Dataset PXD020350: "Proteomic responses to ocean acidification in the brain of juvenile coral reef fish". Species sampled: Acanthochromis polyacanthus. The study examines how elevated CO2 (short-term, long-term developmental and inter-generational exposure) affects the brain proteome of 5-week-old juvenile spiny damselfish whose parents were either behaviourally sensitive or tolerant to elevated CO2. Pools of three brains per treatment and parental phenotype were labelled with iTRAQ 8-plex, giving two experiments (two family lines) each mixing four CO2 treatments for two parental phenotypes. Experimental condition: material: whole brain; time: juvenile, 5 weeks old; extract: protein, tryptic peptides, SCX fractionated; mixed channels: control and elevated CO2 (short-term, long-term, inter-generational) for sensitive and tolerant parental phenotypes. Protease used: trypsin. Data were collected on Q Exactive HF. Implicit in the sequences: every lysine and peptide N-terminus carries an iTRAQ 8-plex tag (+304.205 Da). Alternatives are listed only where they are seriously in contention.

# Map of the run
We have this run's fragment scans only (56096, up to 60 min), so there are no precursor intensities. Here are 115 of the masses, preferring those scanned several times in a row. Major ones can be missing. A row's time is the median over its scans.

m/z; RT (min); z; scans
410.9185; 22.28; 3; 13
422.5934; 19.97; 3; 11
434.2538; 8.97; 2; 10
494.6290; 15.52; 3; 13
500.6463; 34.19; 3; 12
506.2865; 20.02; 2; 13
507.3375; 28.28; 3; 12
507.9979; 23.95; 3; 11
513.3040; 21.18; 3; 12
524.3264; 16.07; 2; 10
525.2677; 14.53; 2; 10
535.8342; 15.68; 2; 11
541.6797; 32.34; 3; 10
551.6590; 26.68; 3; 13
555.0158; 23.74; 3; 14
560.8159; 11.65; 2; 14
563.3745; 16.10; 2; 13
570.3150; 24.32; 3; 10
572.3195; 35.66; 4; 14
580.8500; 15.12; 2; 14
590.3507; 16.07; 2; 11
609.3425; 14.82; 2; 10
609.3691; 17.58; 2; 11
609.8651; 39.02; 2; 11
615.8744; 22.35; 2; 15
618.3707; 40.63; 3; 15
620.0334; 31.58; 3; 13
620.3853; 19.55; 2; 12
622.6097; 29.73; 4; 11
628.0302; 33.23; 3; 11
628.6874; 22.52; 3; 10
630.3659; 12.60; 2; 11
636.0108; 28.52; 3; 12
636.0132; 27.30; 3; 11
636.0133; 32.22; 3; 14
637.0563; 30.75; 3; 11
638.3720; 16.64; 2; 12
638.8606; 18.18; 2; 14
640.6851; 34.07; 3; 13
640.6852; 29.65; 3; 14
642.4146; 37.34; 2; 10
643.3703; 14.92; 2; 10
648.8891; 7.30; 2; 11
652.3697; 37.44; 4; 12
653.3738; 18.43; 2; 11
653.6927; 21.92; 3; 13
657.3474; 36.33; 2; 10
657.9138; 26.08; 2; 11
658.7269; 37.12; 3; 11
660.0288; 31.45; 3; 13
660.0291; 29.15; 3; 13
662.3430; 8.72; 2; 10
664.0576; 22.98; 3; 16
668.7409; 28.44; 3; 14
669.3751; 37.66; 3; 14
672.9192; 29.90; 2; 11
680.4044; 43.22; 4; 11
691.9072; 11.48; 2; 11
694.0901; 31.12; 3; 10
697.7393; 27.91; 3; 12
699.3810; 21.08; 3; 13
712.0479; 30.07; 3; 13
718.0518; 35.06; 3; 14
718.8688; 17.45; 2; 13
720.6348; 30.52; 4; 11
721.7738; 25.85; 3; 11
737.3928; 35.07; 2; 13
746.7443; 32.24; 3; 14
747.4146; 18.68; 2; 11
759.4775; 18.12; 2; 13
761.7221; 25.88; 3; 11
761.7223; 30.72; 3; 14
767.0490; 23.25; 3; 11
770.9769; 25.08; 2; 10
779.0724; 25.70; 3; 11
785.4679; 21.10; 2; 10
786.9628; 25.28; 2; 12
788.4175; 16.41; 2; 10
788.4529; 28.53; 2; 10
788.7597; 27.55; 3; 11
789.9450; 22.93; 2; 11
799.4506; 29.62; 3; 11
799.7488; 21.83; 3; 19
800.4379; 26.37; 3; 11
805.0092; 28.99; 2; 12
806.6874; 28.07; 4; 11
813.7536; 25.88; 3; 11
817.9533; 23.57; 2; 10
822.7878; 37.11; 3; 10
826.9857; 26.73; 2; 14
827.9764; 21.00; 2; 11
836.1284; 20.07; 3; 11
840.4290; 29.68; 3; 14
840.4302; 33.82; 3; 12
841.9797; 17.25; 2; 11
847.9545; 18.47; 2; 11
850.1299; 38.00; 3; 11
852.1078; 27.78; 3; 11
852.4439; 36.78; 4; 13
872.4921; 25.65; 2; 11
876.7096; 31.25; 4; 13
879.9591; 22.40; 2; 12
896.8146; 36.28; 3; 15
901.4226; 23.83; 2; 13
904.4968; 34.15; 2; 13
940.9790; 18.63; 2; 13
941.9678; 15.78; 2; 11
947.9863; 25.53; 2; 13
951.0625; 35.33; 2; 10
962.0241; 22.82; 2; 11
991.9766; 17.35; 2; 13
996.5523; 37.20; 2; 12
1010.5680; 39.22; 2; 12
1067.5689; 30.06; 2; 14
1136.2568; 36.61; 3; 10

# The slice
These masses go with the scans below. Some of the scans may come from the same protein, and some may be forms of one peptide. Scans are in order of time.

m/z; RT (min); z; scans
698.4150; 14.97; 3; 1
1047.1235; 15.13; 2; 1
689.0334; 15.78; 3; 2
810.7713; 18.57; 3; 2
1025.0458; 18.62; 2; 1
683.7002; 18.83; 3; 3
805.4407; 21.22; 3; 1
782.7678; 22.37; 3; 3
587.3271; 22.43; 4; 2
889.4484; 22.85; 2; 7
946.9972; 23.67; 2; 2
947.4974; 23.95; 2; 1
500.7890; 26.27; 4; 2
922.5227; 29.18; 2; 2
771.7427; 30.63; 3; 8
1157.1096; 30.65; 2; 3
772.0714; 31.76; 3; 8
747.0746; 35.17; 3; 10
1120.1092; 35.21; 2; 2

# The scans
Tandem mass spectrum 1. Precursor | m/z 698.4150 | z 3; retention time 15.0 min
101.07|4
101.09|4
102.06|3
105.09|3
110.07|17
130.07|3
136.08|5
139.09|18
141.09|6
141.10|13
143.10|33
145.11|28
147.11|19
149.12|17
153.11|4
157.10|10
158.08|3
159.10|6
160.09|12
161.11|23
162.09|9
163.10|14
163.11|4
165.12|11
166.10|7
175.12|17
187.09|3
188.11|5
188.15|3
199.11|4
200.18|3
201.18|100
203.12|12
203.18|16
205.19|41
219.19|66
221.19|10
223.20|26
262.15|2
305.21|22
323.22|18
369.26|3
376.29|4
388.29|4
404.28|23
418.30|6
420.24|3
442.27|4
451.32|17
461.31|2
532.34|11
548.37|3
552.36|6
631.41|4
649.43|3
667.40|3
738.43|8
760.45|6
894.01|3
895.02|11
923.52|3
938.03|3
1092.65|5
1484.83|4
Candidates:
- VQVEYKGETK: 90%
Ions assigned: {"b1+": 404.28, "intact tag": 305.21, "y1+": 451.32, "b2+": 532.34, "y4+": 738.43, "b4+": 760.45, "y2+": 552.36, "Imm-Y": 136.08, "b3+": 631.41, "Imm-Q": 101.07, "b5+": 923.52, "y6++": 667.40, "Imm-E": 102.06}

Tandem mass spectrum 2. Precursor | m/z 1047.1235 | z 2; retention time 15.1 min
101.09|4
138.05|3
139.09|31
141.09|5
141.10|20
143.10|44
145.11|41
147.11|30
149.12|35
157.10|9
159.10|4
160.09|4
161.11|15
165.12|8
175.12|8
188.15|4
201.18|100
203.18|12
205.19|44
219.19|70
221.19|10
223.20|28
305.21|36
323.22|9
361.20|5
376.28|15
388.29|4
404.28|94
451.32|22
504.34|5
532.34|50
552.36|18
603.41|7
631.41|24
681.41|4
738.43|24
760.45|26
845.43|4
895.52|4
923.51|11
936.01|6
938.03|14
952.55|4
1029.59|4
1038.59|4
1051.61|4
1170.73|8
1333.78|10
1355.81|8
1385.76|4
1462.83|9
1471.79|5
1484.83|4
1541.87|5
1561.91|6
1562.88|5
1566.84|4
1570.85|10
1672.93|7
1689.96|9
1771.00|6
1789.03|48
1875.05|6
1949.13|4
Same neutral mass as scan 1, in a different charge state and at about the same time. Recurring here: that scan's b1+, b2+, b3+, b4+, b5+, y1+, y2+ and y4+.
Candidates:
- VQVEYKGETK: 99%
Ions assigned: {"b1+": 404.28, "b2+": 532.34, "intact tag": 305.21, "b4+": 760.45, "y4+": 738.43, "b3+": 631.41, "y1+": 451.32, "y2+": 552.36, "a1+": 376.28, "b5+": 923.51, "y6+": 1333.78, "y9+": 1689.96, "y7+": 1462.83, "b6+": 1355.81, "y5+": 1170.73, "a3+": 603.41, "y9-NH3+": 1672.93, "y8+": 1561.91, "a2+": 504.34, "b8+": 1541.87, "a5+": 895.52, "y3+": 681.41}

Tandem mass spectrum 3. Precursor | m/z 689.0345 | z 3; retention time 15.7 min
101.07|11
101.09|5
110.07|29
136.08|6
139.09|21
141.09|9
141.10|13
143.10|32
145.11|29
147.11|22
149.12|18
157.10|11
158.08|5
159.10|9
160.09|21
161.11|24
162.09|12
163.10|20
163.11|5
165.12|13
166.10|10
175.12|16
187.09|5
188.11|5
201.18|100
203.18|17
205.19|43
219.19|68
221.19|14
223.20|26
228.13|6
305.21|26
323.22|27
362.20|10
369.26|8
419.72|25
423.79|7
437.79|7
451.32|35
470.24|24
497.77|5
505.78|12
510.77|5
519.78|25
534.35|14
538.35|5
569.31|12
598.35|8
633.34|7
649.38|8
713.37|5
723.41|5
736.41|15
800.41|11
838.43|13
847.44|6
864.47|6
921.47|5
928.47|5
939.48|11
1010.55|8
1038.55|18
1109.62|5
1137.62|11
Candidates:
- RFDDTVVQSDM[Oxidation]K: 99%
Ions assigned: {"y1+": 451.32, "intact tag": 305.21, "b4++": 419.72, "b6++": 519.78, "b5++": 470.24, "b6+": 1038.55, "y4-CH4SO+": 736.41, "y2-CH4SO+": 534.35, "b4+": 838.43, "b7++": 569.31, "b5+": 939.48, "Imm-Q": 101.07, "y4+": 800.41, "b7+": 1137.62, "b3++": 362.20, "y3-CH4SO+": 649.38, "a6+": 1010.55, "y2+": 598.35, "b8++": 633.34, "y5-CH4SO+": 864.47, "b5-H2O+": 921.47, "y5+": 928.47, "a7+": 1109.62, "b6-H2O++": 510.77, "b3+": 723.41}

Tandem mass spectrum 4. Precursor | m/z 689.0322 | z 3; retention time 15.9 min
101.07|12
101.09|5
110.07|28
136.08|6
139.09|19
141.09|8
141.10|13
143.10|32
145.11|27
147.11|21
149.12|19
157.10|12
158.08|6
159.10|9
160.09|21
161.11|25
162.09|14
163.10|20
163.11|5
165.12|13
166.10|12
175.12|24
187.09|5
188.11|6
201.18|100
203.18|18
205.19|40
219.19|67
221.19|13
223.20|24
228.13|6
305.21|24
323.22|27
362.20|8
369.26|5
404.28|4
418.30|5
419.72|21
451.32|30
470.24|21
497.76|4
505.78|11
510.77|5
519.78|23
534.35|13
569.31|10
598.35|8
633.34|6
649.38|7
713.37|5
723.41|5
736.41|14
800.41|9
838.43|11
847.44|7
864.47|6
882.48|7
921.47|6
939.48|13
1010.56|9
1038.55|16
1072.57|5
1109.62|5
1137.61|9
Same precursor as scan 3 and at about the same time. The peaks in common include that scan's b6+, b6++, b7+, b7++, b8++, y1+, y2+ and y4+.
Candidates:
- RFDDTVVQSDM[Oxidation]K: 99%
Ions assigned: {"y1+": 451.32, "intact tag": 305.21, "b6++": 519.78, "b5++": 470.24, "b4++": 419.72, "b6+": 1038.55, "y4-CH4SO+": 736.41, "y2-CH4SO+": 534.35, "b5+": 939.48, "Imm-Q": 101.07, "b4+": 838.43, "b7++": 569.31, "a6+": 1010.56, "y4+": 800.41, "b7+": 1137.61, "b3++": 362.20, "y2+": 598.35, "y3-CH4SO+": 649.38, "b8++": 633.34, "b5-H2O+": 921.47, "y5-CH4SO+": 864.47, "b3+": 723.41, "a7+": 1109.62, "y3+": 713.37, "b6-H2O++": 510.77}

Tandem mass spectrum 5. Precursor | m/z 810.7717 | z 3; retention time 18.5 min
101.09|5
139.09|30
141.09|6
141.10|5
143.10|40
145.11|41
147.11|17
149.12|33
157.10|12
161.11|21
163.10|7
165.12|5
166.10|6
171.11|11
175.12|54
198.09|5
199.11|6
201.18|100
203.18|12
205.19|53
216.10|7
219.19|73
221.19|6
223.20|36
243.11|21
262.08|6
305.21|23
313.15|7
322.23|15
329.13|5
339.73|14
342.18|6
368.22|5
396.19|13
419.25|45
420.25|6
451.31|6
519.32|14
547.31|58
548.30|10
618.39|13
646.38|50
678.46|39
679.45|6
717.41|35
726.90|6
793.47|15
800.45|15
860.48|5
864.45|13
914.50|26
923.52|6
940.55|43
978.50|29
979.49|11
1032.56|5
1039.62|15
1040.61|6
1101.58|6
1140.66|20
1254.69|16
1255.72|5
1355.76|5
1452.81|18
Candidates:
- NQVAM[Oxidation]NPTNTVFDAKR: 99%
Ions assigned: {"b2+": 547.31, "y1+": 175.12, "b3+": 646.38, "b1+": 419.25, "y5+": 940.55, "y3+": 678.46, "b4+": 717.41, "b6+": 978.50, "b6-CH4SO+": 914.50, "intact tag": 305.21, "y7+": 1140.66, "y10+": 1452.81, "y8+": 1254.69, "y6+": 1039.62, "b5-CH4SO+": 800.45, "y4+": 793.47, "y3++": 339.73, "a2+": 519.32, "b5+": 864.45, "a3+": 618.39, "int(VA)": 171.11, "int(NPT)": 313.15, "int(TN)": 216.10, "int(PT)": 199.11, "y10++": 726.90, "int(M[Oxidation]N)": 262.08, "y5-NH3+": 923.52, "int(TN-H2O)": 198.09, "y9+": 1355.76}

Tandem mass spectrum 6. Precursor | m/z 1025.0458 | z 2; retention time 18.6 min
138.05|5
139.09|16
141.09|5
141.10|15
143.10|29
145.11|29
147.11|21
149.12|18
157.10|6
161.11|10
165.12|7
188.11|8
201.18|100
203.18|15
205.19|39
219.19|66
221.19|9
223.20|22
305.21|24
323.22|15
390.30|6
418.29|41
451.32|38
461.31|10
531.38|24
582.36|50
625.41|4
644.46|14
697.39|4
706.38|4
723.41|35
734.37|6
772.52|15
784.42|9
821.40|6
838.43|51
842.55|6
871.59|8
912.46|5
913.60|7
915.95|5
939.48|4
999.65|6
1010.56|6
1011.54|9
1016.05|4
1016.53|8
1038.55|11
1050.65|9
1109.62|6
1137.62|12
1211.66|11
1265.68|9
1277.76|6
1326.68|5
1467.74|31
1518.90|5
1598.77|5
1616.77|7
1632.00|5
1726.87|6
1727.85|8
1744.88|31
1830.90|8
Relative to scan 4, this peptide measures about 16.00 Da lighter. The peaks in common include that scan's b3+, b4+, b5+, b6+, b7+ and y1+. Shifted by that mass: scan 4's y2+ to 582.36, y3+ to 697.39, y4+ to 784.42.
Candidates:
- RFDDTVVQSDMK: 99%
Ions assigned: {"b4+": 838.43, "y2+": 582.36, "y1+": 451.32, "b3+": 723.41, "b10+": 1467.74, "intact tag": 305.21, "b7+": 1137.62, "b6+": 1038.55, "y8+": 1211.66, "b1+": 461.31, "y4+": 784.42, "y6+": 1011.54, "b8+": 1265.68, "precursor-NH3++": 1016.53, "b10++": 734.37, "a7+": 1109.62, "b4-NH3+": 821.40, "y9+": 1326.68, "b11+": 1598.77, "precursor-H2O++": 1016.05, "b3-NH3+": 706.38, "y3+": 697.39, "b5+": 939.48}

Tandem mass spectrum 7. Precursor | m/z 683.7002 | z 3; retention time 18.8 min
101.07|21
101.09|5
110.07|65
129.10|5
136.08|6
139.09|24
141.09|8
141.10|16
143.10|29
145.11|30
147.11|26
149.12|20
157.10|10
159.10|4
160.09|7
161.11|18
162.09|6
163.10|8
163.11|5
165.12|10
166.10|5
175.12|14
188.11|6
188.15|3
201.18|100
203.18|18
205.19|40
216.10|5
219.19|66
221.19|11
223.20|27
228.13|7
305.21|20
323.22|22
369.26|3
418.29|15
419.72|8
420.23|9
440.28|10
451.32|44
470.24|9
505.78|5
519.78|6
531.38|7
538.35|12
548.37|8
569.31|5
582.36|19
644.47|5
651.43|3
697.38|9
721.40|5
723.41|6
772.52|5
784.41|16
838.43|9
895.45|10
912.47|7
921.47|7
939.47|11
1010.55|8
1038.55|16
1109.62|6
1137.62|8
The same neutral mass as scan 6, at another charge and at about the same time. Shared peaks include that scan's b4+, b5+, b6+, b7+, y1+, y2+, y3+ and y4+.
Candidates:
- RFDDTVVQSDMK: 99%
Ions assigned: {"y1+": 451.32, "Imm-Q": 101.07, "intact tag": 305.21, "y2+": 582.36, "y4+": 784.41, "b6+": 1038.55, "b5+": 939.47, "y5-NH3+": 895.45, "b4+": 838.43, "y3+": 697.38, "b5++": 470.24, "a6+": 1010.55, "b7+": 1137.62, "b4++": 419.72, "y5+": 912.47, "b5-H2O+": 921.47, "b3+": 723.41, "b6++": 519.78, "a7+": 1109.62, "b7++": 569.31}

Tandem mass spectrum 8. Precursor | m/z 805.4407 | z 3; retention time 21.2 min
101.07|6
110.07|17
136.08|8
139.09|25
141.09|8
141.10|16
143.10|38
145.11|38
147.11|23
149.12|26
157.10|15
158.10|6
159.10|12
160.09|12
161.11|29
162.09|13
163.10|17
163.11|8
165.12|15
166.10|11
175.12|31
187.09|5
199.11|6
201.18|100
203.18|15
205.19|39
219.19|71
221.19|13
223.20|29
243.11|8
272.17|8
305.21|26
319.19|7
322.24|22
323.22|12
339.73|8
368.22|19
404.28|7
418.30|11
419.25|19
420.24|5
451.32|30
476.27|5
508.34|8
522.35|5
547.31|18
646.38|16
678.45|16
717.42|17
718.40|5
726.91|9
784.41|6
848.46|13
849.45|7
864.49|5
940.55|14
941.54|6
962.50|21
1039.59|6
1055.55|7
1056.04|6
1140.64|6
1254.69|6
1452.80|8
Against scan 5, the neutral mass is about 15.99 Da lighter. The peaks in common include that scan's b4+, y1+, y3+, y3++, y5+, y8+, y10+ and y10++. Moved by the same mass: scan 5's b5+ to 848.46, b6+ to 962.50.
Candidates:
- NQVAMNPTNTVFDAKR: 99%
Ions assigned: {"y1+": 175.12, "intact tag": 305.21, "b6+": 962.50, "b1+": 419.25, "b2+": 547.31, "b4+": 717.42, "y3+": 678.45, "b3+": 646.38, "y5+": 940.55, "b5+": 848.46, "y10++": 726.91, "y3++": 339.73, "y10+": 1452.80, "y12++": 849.45, "y8+": 1254.69, "Imm-Q": 101.07, "y10-NH3++": 718.40}

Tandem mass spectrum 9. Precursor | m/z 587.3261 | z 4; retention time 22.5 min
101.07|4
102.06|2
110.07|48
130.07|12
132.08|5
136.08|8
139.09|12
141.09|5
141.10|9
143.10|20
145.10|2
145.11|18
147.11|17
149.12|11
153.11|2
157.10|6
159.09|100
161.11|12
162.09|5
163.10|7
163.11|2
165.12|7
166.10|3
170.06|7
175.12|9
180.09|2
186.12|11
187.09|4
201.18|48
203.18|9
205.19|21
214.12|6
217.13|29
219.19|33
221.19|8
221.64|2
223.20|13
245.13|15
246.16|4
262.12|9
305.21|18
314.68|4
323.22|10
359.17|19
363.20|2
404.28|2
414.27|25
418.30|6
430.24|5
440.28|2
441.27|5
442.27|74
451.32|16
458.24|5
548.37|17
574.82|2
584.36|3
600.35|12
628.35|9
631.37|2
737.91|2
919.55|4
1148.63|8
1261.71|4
Candidates:
- HWPFNVINDNTRPK: 99%
Ions assigned: {"Imm-W": 159.09, "b1+": 442.27, "Imm-H": 110.07, "int(PF-CO)": 217.13, "a1+": 414.27, "int(PFN)": 359.17, "intact tag": 305.21, "y2+": 548.37, "y1+": 451.32, "int(PF)": 245.13, "a2+": 600.35, "int(NV-CO)": 186.12, "b2+": 628.35, "int(FN)": 262.12, "y7+": 1148.63, "int(NV)": 214.12, "int(PFNV)": 458.24, "y8+": 1261.71, "b2++": 314.68, "y5+": 919.55, "y7++": 574.82, "b1++": 221.64, "y8++": 631.37, "b3++": 363.20, "y10++": 737.91}

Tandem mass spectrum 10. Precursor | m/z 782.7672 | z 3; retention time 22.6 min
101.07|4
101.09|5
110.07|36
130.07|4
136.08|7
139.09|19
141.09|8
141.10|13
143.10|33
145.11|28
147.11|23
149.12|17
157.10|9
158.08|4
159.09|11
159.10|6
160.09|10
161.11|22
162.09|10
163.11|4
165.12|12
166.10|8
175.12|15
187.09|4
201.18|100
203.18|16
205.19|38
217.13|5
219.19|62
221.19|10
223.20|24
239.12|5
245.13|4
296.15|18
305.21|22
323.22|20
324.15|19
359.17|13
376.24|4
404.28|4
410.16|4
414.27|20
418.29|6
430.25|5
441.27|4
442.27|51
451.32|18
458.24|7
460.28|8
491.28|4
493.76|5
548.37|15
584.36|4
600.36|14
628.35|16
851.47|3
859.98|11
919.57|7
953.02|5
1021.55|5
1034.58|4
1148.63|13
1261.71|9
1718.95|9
Same neutral mass as scan 9, in a different charge state and at about the same time. Recurring here: scan 9's b1+, b2+, y1+, y2+, y5+, y7+ and y8+.
Candidates:
- HWPFNVINDNTRPK: 99%
Ions assigned: {"b1+": 442.27, "Imm-H": 110.07, "intact tag": 305.21, "a1+": 414.27, "y1+": 451.32, "b2+": 628.35, "y2+": 548.37, "a2+": 600.36, "int(PFN)": 359.17, "y7+": 1148.63, "y12++": 859.98, "Imm-W": 159.09, "y12+": 1718.95, "y8+": 1261.71, "y5++": 460.28, "int(PFNV)": 458.24, "y5+": 919.57, "b5++": 493.76, "y13++": 953.02, "y6+": 1034.58, "y12-NH3++": 851.47}

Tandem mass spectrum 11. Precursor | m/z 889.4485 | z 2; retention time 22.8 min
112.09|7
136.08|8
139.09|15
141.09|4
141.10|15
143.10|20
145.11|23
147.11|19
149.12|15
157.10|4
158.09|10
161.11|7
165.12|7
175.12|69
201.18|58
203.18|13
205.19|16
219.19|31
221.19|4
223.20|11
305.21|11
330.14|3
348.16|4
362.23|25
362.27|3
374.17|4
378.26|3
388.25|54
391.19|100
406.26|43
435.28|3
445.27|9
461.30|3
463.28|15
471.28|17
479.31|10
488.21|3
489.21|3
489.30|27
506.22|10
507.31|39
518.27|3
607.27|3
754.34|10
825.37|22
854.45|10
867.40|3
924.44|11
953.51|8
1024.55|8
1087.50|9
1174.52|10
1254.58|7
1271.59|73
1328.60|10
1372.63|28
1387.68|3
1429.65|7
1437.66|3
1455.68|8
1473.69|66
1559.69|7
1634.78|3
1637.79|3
Candidates:
- TTPSYVAFTDSER: 99%
Ions assigned: {"y3+": 391.19, "y11+": 1271.59, "y1+": 175.12, "b1+": 406.26, "b2+": 507.31, "y12+": 1372.63, "b2-H2O+": 489.30, "y7+": 825.37, "y8+": 924.44, "intact tag": 305.21, "b5+": 854.45, "y1-NH3+": 158.09, "a2+": 479.31, "y6+": 754.34, "y10+": 1174.52, "y4+": 506.22, "y9+": 1087.50, "b7+": 1024.55, "Imm-Y": 136.08, "b6+": 953.51, "Imm-R-NH3": 112.09, "y11-NH3+": 1254.58, "y3-NH3+": 374.17, "int(PSY)": 348.16, "y5+": 607.27, "a1+": 378.26, "y4-H2O+": 488.21, "int(PSY-H2O)": 330.14}

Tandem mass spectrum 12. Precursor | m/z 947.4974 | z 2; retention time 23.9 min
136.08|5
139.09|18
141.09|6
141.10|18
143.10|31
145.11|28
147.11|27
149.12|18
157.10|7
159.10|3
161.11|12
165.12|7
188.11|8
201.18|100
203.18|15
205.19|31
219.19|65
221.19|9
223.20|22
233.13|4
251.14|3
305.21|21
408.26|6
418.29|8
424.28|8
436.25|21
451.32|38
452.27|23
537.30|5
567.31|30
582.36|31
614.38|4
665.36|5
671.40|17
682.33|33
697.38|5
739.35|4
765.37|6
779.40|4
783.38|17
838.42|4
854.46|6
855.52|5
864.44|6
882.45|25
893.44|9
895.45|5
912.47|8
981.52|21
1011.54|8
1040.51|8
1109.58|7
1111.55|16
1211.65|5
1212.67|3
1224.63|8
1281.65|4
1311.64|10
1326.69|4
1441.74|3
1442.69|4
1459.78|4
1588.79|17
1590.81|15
Candidates:
- FDDTVVQSDMK picked at isotope +1: 99%
Ions assigned: {"y1+": 451.32, "b3+": 682.33, "y2+": 582.36, "b2+": 567.31, "b5+": 882.45, "intact tag": 305.21, "b6+": 981.52, "b4+": 783.38, "b9+": 1311.64, "a1+": 424.28, "y5+": 912.47, "y6+": 1011.54, "b7+": 1109.58, "b4-H2O+": 765.37, "b5-H2O+": 864.44, "a5+": 854.46, "y5-NH3+": 895.45, "y3+": 697.38, "y8+": 1211.65, "y9+": 1326.69}

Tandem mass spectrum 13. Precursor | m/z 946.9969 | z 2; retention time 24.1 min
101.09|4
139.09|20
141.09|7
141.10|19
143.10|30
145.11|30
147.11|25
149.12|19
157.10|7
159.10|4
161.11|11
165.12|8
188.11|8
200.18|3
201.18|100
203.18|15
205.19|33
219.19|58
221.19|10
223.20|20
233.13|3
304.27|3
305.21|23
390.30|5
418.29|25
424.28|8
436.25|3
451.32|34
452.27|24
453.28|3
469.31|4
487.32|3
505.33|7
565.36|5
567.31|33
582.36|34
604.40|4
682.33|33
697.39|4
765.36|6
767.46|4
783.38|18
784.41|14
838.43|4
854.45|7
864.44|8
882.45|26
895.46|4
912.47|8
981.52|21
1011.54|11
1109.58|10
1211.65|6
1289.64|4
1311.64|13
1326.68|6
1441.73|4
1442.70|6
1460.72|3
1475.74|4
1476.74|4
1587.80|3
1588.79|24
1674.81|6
Against scan 6, this peptide measures about 156.10 Da lighter. The peaks in common include scan 6's y1+, y2+, y3+, y4+, y6+, y8+ and y9+. Moved by the same mass: that scan's b3+ to 567.31 (b2+ here), b4+ to 682.33 (b3+ here), b5+ to 783.38 (b4+ here), b6+ to 882.45 (b5+ here), b7+ to 981.52 (b6+ here).
Candidates:
- FDDTVVQSDMK: 99%
Ions assigned: {"y1+": 451.32, "y2+": 582.36, "b2+": 567.31, "b3+": 682.33, "b5+": 882.45, "b1+": 452.27, "intact tag": 305.21, "b6+": 981.52, "b4+": 783.38, "y4+": 784.41, "b9+": 1311.64, "y6+": 1011.54, "b7+": 1109.58, "a1+": 424.28, "y5+": 912.47, "b5-H2O+": 864.44, "a5+": 854.45, "y8+": 1211.65, "b4-H2O+": 765.36, "y9+": 1326.68, "y10+": 1441.73, "y3+": 697.39}

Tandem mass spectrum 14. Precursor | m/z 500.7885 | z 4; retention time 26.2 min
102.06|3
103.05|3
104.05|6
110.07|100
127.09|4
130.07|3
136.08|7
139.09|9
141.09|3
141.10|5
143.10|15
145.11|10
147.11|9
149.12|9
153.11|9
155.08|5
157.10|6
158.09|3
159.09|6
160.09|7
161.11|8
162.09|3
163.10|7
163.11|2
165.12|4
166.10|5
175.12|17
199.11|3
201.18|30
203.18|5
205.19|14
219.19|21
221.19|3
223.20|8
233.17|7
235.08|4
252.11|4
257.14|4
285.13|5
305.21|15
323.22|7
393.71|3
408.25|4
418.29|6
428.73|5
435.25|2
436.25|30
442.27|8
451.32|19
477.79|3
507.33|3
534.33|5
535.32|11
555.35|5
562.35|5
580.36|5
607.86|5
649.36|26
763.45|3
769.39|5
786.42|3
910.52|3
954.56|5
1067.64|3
Candidates:
- MVNHFIAEFKR: 99%
Ions assigned: {"Imm-H": 110.07, "b1+": 436.25, "b3+": 649.36, "y1+": 175.12, "intact tag": 305.21, "b2+": 535.32, "y4++": 442.27, "Imm-M": 104.05, "y6++": 534.33, "y5+": 954.56, "b4-NH3+": 769.39, "y7++": 607.86, "int(HF)": 285.13, "a1+": 408.25, "int(NH)": 252.11, "int(HF-CO)": 257.14, "b4+": 786.42, "a2+": 507.33, "Imm-E": 102.06, "y1-NH3+": 158.09, "b4++": 393.71, "y6+": 1067.64, "y5++": 477.79}

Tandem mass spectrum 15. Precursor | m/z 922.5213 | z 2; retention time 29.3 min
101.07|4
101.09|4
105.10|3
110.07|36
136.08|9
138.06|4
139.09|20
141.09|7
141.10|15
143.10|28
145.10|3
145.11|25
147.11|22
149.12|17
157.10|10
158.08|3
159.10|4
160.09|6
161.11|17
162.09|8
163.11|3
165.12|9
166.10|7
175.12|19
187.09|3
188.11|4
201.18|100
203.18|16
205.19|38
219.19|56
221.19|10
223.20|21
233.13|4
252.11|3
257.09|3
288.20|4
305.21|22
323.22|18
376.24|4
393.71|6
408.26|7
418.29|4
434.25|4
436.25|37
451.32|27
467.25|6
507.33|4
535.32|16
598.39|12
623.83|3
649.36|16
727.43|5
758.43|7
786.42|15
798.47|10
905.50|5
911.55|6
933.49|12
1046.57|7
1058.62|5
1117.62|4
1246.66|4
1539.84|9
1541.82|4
Relative to scan 14, this peptide measures about 156.10 Da lighter. The peaks in common include that scan's b1+, b2+, b3+ and b4+. Shifted by that mass: that scan's y5+ to 798.47 (y4+ here), y6+ to 911.55 (y5+ here).
Candidates:
- MVNHFIAEFK: 99%
Ions assigned: {"b1+": 436.25, "Imm-H": 110.07, "y1+": 451.32, "intact tag": 305.21, "b2+": 535.32, "b3+": 649.36, "b4+": 786.42, "b5+": 933.49, "y2+": 598.39, "y4+": 798.47, "a4+": 758.43, "b6+": 1046.57, "a1+": 408.26, "y5+": 911.55, "b5++": 467.25, "a5+": 905.50, "y3+": 727.43, "y6+": 1058.62, "a2+": 507.33, "b8+": 1246.66, "b7+": 1117.62, "b8++": 623.83}

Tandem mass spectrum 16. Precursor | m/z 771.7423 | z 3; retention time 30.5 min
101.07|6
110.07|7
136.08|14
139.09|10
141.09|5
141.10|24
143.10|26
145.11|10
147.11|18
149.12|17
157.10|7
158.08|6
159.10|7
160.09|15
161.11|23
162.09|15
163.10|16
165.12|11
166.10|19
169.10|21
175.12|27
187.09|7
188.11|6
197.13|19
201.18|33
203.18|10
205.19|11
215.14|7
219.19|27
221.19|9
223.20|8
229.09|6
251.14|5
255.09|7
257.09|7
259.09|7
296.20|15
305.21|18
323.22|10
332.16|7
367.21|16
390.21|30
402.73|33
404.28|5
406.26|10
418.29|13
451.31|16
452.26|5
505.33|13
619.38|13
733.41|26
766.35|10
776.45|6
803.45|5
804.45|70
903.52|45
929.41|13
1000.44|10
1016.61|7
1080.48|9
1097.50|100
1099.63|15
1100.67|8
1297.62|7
Candidates:
- TVNNAVITVPAYFNDSQR: 99%
Ions assigned: {"y9+": 1097.50, "b5+": 804.45, "b6+": 903.52, "y3+": 390.21, "y1+": 175.12, "b4+": 733.41, "int(PA-CO)": 141.10, "int(PA)": 169.10, "int(VP)": 197.13, "intact tag": 305.21, "b8-H2O+": 1099.63, "Imm-Y": 136.08, "y7+": 929.41, "b2+": 505.33, "b3+": 619.38, "y6+": 766.35, "y8+": 1000.44, "b1+": 406.26, "y9-NH3+": 1080.48, "int(IT)": 215.14, "int(PAY)": 332.16, "b7+": 1016.61, "y11+": 1297.62, "a5+": 776.45, "Imm-Q": 101.07, "int(NN)": 229.09}

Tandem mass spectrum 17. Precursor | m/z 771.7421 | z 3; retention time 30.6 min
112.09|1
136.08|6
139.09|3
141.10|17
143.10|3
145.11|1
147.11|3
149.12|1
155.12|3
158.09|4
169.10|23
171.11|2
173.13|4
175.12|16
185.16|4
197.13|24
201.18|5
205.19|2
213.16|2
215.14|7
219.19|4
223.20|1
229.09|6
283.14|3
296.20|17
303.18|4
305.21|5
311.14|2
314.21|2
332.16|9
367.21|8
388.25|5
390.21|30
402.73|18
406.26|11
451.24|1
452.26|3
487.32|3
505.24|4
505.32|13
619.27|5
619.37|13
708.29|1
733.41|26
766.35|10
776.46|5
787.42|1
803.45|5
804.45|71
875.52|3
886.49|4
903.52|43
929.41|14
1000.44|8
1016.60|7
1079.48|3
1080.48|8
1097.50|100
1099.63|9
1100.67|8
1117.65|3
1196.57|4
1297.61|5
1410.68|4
Same precursor as scan 16 and at about the same time. Shared peaks include scan 16's b7+, y1+, y3+, y6+, y7+, y8+, y9+ and y11+.
Candidates:
- TVNNAVITVPAYFNDSQR: 99%
Ions assigned: {"y9+": 1097.50, "b5+": 804.45, "b6+": 903.52, "y3+": 390.21, "b4+": 733.41, "int(VP)": 197.13, "int(PA)": 169.10, "int(PA-CO)": 141.10, "int(VIT-H2O)": 296.20, "y1+": 175.12, "y7+": 929.41, "b2+": 505.32, "b3+": 619.37, "b1+": 406.26, "y6+": 766.35, "b8-H2O+": 1099.63, "int(PAY)": 332.16, "y8+": 1000.44, "y9-NH3+": 1080.48, "int(IT)": 215.14, "b7+": 1016.60, "Imm-Y": 136.08, "int(NN)": 229.09, "y11+": 1297.61, "y5+": 619.27, "a5+": 776.46, "y10+": 1196.57, "int(VI-CO)": 185.16, "y1-NH3+": 158.09, "b6-NH3+": 886.49, "y12+": 1410.68, "y4+": 505.24, "y2+": 303.18, "a6+": 875.52, "b2-H2O+": 487.32, "int(YF-CO)": 283.14, "b8+": 1117.65, "y9-H2O+": 1079.48, "int(VI)": 213.16, "int(VIT)": 314.21, "int(YF)": 311.14, "int(AV)": 171.11, "b5-NH3+": 787.42, "Imm-R-NH3": 112.09, "int(PAYFND)": 708.29}

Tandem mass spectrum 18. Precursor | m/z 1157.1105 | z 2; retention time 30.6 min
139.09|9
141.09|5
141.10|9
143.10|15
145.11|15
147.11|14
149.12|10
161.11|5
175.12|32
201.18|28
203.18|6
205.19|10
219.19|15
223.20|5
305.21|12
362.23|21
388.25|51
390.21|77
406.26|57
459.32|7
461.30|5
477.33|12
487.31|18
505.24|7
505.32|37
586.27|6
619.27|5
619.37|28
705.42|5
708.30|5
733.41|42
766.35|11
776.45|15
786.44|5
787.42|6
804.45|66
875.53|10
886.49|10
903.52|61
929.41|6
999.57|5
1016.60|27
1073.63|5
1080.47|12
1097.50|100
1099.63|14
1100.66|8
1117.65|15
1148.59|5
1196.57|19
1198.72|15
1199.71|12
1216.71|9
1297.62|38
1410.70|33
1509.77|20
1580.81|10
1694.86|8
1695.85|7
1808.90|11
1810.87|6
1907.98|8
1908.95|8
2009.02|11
Same neutral mass as scan 16, in a different charge state and at about the same time. The peaks in common include that scan's b6+, b7+, y1+, y3+, y6+, y7+, y9+ and y11+.
Candidates:
- TVNNAVITVPAYFNDSQR: 99%
Ions assigned: {"y9+": 1097.50, "y3+": 390.21, "b5+": 804.45, "b6+": 903.52, "b1+": 406.26, "b4+": 733.41, "y11+": 1297.62, "b2+": 505.32, "y12+": 1410.70, "y1+": 175.12, "b3+": 619.37, "b7+": 1016.60, "y13+": 1509.77, "y10+": 1196.57, "b2-H2O+": 487.31, "a5+": 776.45, "b8+": 1117.65, "b9-H2O+": 1198.72, "b8-H2O+": 1099.63, "a2+": 477.33, "b9-NH3+": 1199.71, "intact tag": 305.21, "y9-NH3+": 1080.47, "y16+": 1808.90, "y6+": 766.35, "b6-NH3+": 886.49, "a6+": 875.53, "y14+": 1580.81, "b9+": 1216.71, "y15+": 1694.86, "y17+": 1907.98, "y4+": 505.24, "b5-NH3+": 787.42, "y7+": 929.41, "precursor-NH3++": 1148.59, "b5-H2O+": 786.44, "int(PAYFND)": 708.30, "y5+": 619.27, "b7-NH3+": 999.57, "a4+": 705.42}

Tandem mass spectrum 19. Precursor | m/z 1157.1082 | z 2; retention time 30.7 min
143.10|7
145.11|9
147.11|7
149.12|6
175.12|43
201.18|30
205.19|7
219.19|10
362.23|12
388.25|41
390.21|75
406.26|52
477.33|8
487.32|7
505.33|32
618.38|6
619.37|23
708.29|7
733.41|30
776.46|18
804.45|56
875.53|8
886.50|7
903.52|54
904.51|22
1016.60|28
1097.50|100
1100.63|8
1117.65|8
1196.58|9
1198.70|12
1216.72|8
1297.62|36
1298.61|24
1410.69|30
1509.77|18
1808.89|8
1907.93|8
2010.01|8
The same neutral mass as scan 17, at another charge and at about the same time. Recurring here: that scan's b7+, b8+, y1+, y3+, y9+, y10+, y11+ and y12+.
Candidates:
- TVNNAVITVPAYFNDSQR: 99%
Ions assigned: {"y9+": 1097.50, "y3+": 390.21, "b5+": 804.45, "b6+": 903.52, "b1+": 406.26, "y1+": 175.12, "y11+": 1297.62, "b2+": 505.33, "y12+": 1410.69, "b4+": 733.41, "b7+": 1016.60, "b3+": 619.37, "y13+": 1509.77, "a5+": 776.46, "b9-H2O+": 1198.70, "y10+": 1196.58, "a2+": 477.33, "y17+": 1907.93, "b8-NH3+": 1100.63, "y16+": 1808.89, "a6+": 875.53, "b8+": 1117.65, "b9+": 1216.72, "b2-H2O+": 487.32, "b6-NH3+": 886.50, "int(PAYFND)": 708.29}

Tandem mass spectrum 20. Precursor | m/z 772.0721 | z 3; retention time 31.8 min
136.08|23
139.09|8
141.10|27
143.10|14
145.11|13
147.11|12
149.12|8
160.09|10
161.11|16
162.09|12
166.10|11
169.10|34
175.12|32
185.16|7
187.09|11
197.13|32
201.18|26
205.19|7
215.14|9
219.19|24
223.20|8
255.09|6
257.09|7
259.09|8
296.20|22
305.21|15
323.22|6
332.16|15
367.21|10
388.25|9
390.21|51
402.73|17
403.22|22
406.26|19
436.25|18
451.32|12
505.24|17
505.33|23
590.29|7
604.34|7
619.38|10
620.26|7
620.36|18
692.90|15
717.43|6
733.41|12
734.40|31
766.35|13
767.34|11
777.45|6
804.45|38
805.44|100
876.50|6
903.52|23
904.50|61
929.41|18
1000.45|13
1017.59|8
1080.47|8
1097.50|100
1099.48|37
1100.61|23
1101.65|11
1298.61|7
Compared with scan 18, the neutral mass is about 0.99 Da heavier. The peaks in common include that scan's b1+, b2+, y1+, y3+, y4+, y6+, y7+ and y9+. Moved by the same mass: that scan's b4+ to 734.40, b5+ to 805.44, b6+ to 904.50, b7+ to 1017.59.
Candidates:
- TVN[Deamidated]NAVITVPAYFNDSQR: 60%
- TVNN[Deamidated]AVITVPAYFNDSQR: 35%
Same sequence; the site is what is uncertain.
Ions assigned for the leading candidate: {"y9+": 1097.50, "b5+": 805.44, "b6+": 904.50, "y3+": 390.21, "int(PA)": 169.10, "int(VP)": 197.13, "y1+": 175.12, "b4+": 734.40, "int(PA-CO)": 141.10, "b2+": 505.33, "Imm-Y": 136.08, "b1+": 406.26, "y7+": 929.41, "y4+": 505.24, "int(PAY)": 332.16, "intact tag": 305.21, "y6+": 766.35, "y8+": 1000.45, "int(IT)": 215.14, "b7+": 1017.59, "y9-NH3+": 1080.47, "a6+": 876.50}

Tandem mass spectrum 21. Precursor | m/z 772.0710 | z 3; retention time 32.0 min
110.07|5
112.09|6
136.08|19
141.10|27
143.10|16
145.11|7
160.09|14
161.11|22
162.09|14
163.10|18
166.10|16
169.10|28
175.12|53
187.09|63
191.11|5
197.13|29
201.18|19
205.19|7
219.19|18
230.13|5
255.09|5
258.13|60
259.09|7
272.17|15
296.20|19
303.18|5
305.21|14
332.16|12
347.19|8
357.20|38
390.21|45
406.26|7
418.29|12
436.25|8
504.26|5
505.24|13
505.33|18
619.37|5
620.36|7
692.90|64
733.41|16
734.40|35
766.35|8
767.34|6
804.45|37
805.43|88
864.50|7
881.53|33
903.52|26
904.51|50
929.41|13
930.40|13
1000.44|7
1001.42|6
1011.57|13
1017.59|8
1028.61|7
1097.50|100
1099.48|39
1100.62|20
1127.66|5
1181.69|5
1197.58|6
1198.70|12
Compared with scan 18, the neutral mass is about 0.98 Da heavier. Recurring here: scan 18's b2+, b3+, y1+, y3+, y4+, y6+, y7+ and y9+. Shifted by that mass: scan 18's b4+ to 734.40, b5+ to 805.43, b6+ to 904.51, b7+ to 1017.59.
Candidates:
- TVNN[Deamidated]AVITVPAYFNDSQR: 70%
- TVN[Deamidated]NAVITVPAYFNDSQR: 30%
Same sequence; the site is what is uncertain.
Ions assigned for the leading candidate: {"y9+": 1097.50, "b5+": 805.43, "y1+": 175.12, "b6+": 904.51, "y3+": 390.21, "b4+": 734.40, "b8-H2O+": 1100.62, "Imm-Y": 136.08, "b2+": 505.33, "y7+": 929.41, "y4+": 505.24, "int(PAY)": 332.16, "b7+": 1017.59, "y6+": 766.35, "b1+": 406.26, "y8+": 1000.44, "Imm-R-NH3": 112.09, "y2+": 303.18, "b3+": 619.37}

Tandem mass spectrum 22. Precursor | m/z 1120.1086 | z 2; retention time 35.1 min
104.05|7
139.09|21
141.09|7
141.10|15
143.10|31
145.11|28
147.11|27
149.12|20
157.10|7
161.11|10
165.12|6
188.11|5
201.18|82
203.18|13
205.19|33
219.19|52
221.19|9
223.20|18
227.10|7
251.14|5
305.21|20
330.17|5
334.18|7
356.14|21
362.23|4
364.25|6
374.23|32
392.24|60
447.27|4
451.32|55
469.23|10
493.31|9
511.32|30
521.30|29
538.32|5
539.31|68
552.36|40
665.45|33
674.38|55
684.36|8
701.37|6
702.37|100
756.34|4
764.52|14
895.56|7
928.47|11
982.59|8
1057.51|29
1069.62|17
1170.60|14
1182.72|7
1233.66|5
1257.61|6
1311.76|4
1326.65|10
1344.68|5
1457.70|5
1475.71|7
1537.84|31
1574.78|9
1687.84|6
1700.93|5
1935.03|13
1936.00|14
Candidates:
- SFYPEEISSMVLTK: 99%
Ions assigned: {"b3+": 702.37, "b2+": 539.31, "b1+": 392.24, "y1+": 451.32, "a3+": 674.38, "y2+": 552.36, "y3+": 665.45, "y11+": 1537.84, "a2+": 511.32, "b2-H2O+": 521.30, "b6+": 1057.51, "int(PEE)": 356.14, "intact tag": 305.21, "y7+": 1069.62, "b7+": 1170.60, "y4+": 764.52, "b5+": 928.47, "int(PEEI)": 469.23, "b9-H2O+": 1326.65, "b11+": 1574.78, "y6+": 982.59, "b3-H2O+": 684.36, "b10+": 1475.71, "Imm-M": 104.05, "int(PE)": 227.10, "y5+": 895.56, "y8+": 1182.72, "b8+": 1257.61, "b12+": 1687.84, "a1+": 364.25, "b10-H2O+": 1457.70, "b9+": 1344.68, "int(EIS)": 330.17, "y12+": 1700.93, "y9+": 1311.76}

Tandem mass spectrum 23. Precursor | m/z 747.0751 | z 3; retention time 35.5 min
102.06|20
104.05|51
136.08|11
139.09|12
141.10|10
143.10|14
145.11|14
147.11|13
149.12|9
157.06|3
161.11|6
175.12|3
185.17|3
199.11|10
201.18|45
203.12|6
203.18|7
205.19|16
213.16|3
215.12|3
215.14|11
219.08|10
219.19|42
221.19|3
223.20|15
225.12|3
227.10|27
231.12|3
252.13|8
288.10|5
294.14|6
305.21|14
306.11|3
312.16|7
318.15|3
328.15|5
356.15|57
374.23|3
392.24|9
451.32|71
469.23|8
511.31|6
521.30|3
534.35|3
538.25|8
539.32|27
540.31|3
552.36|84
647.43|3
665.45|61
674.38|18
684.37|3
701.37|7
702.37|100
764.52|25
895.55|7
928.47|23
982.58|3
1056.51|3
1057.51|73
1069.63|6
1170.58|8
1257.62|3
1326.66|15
The same neutral mass as scan 22, in a different charge state and at about the same time. Recurring here: that scan's b7+, b8+, y1+, y2+, y3+, y4+, y5+ and y6+.
Candidates:
- SFYPEEISSMVLTK: 99%
Ions assigned: {"b3+": 702.37, "y2+": 552.36, "b6+": 1057.51, "y1+": 451.32, "y3+": 665.45, "int(PEE)": 356.15, "Imm-M": 104.05, "int(PE)": 227.10, "b2+": 539.32, "y4+": 764.52, "b5+": 928.47, "Imm-E": 102.06, "a3+": 674.38, "b9-H2O+": 1326.66, "intact tag": 305.21, "Imm-Y": 136.08, "int(LT)": 215.14, "int(SM)": 219.08, "int(PE-CO)": 199.11, "b1+": 392.24, "int(PEEI)": 469.23, "b7+": 1170.58, "y5+": 895.55, "int(MV-CO)": 203.12, "a2+": 511.31, "int(SSM-H2O)": 288.10, "int(VL-CO)": 185.17, "y6+": 982.58, "y2-H2O+": 534.35, "b2-H2O+": 521.30, "int(SMV)": 318.15, "int(VL)": 213.16, "b3-H2O+": 684.37, "y3-H2O+": 647.43, "int(SSM)": 306.11, "int(MV)": 231.12, "b8+": 1257.62}

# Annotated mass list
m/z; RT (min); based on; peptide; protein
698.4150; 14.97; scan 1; VQVEYKGETK; a variant or close relative of Heat shock protein family A (Hsp70) member 8b (A0A3Q1EEF6)
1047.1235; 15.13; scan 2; VQVEYKGETK; a variant or close relative of Heat shock protein family A (Hsp70) member 8b (A0A3Q1EEF6)
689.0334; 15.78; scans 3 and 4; RFDDTVVQSDM[Oxidation]K; a variant or close relative of Heat shock protein family A (Hsp70) member 8b (A0A3Q1EEF6)
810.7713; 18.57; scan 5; NQVAM[Oxidation]NPTNTVFDAKR; a variant or close relative of Heat shock protein family A (Hsp70) member 8b (A0A3Q1EEF6)
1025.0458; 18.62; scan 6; RFDDTVVQSDMK; a variant or close relative of Heat shock protein family A (Hsp70) member 8b (A0A3Q1EEF6)
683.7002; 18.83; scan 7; RFDDTVVQSDMK; a variant or close relative of Heat shock protein family A (Hsp70) member 8b (A0A3Q1EEF6)
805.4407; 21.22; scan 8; NQVAMNPTNTVFDAKR; a variant or close relative of Heat shock protein family A (Hsp70) member 8b (A0A3Q1EEF6)
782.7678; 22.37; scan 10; HWPFNVINDNTRPK; a variant or close relative of Heat shock protein family A (Hsp70) member 8b (A0A3Q1EEF6)
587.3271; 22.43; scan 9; HWPFNVINDNTRPK; a variant or close relative of Heat shock protein family A (Hsp70) member 8b (A0A3Q1EEF6)
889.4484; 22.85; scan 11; TTPSYVAFTDSER; a variant or close relative of Heat shock protein family A (Hsp70) member 8b (A0A3Q1EEF6)
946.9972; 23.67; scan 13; FDDTVVQSDMK; a variant or close relative of Heat shock protein family A (Hsp70) member 8b (A0A3Q1EEF6)
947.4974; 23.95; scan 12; FDDTVVQSDMK picked at isotope +1; a variant or close relative of Heat shock protein family A (Hsp70) member 8b (A0A3Q1EEF6)
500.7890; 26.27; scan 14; MVNHFIAEFKR; a variant or close relative of Heat shock protein family A (Hsp70) member 8b (A0A3Q1EEF6)
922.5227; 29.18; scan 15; MVNHFIAEFK; a variant or close relative of Heat shock protein family A (Hsp70) member 8b (A0A3Q1EEF6)
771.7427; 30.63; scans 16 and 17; TVNNAVITVPAYFNDSQR; a variant or close relative of Heat shock protein family A (Hsp70) member 8b (A0A3Q1EEF6)
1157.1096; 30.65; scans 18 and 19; TVNNAVITVPAYFNDSQR; a variant or close relative of Heat shock protein family A (Hsp70) member 8b (A0A3Q1EEF6)
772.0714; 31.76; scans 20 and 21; TVNN[Deamidated]AVITVPAYFNDSQR (site uncertain); a variant or close relative of Heat shock protein family A (Hsp70) member 8b (A0A3Q1EEF6)
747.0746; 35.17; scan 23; SFYPEEISSMVLTK; a variant or close relative of Heat shock protein family A (Hsp70) member 8b (A0A3Q1EEF6)
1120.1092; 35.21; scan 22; SFYPEEISSMVLTK; a variant or close relative of Heat shock protein family A (Hsp70) member 8b (A0A3Q1EEF6)

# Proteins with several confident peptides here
- Scans 1, 2, 3, 4, 5, 6, 7, 8, 9, 10, 11, 12, 13, 14, 15, 16, 17, 18, 19, 20, 21, 22 and 23: 10 peptides of Heat shock protein family A (Hsp70) member 8b (A0A3Q1EEF6) or of its close relatives.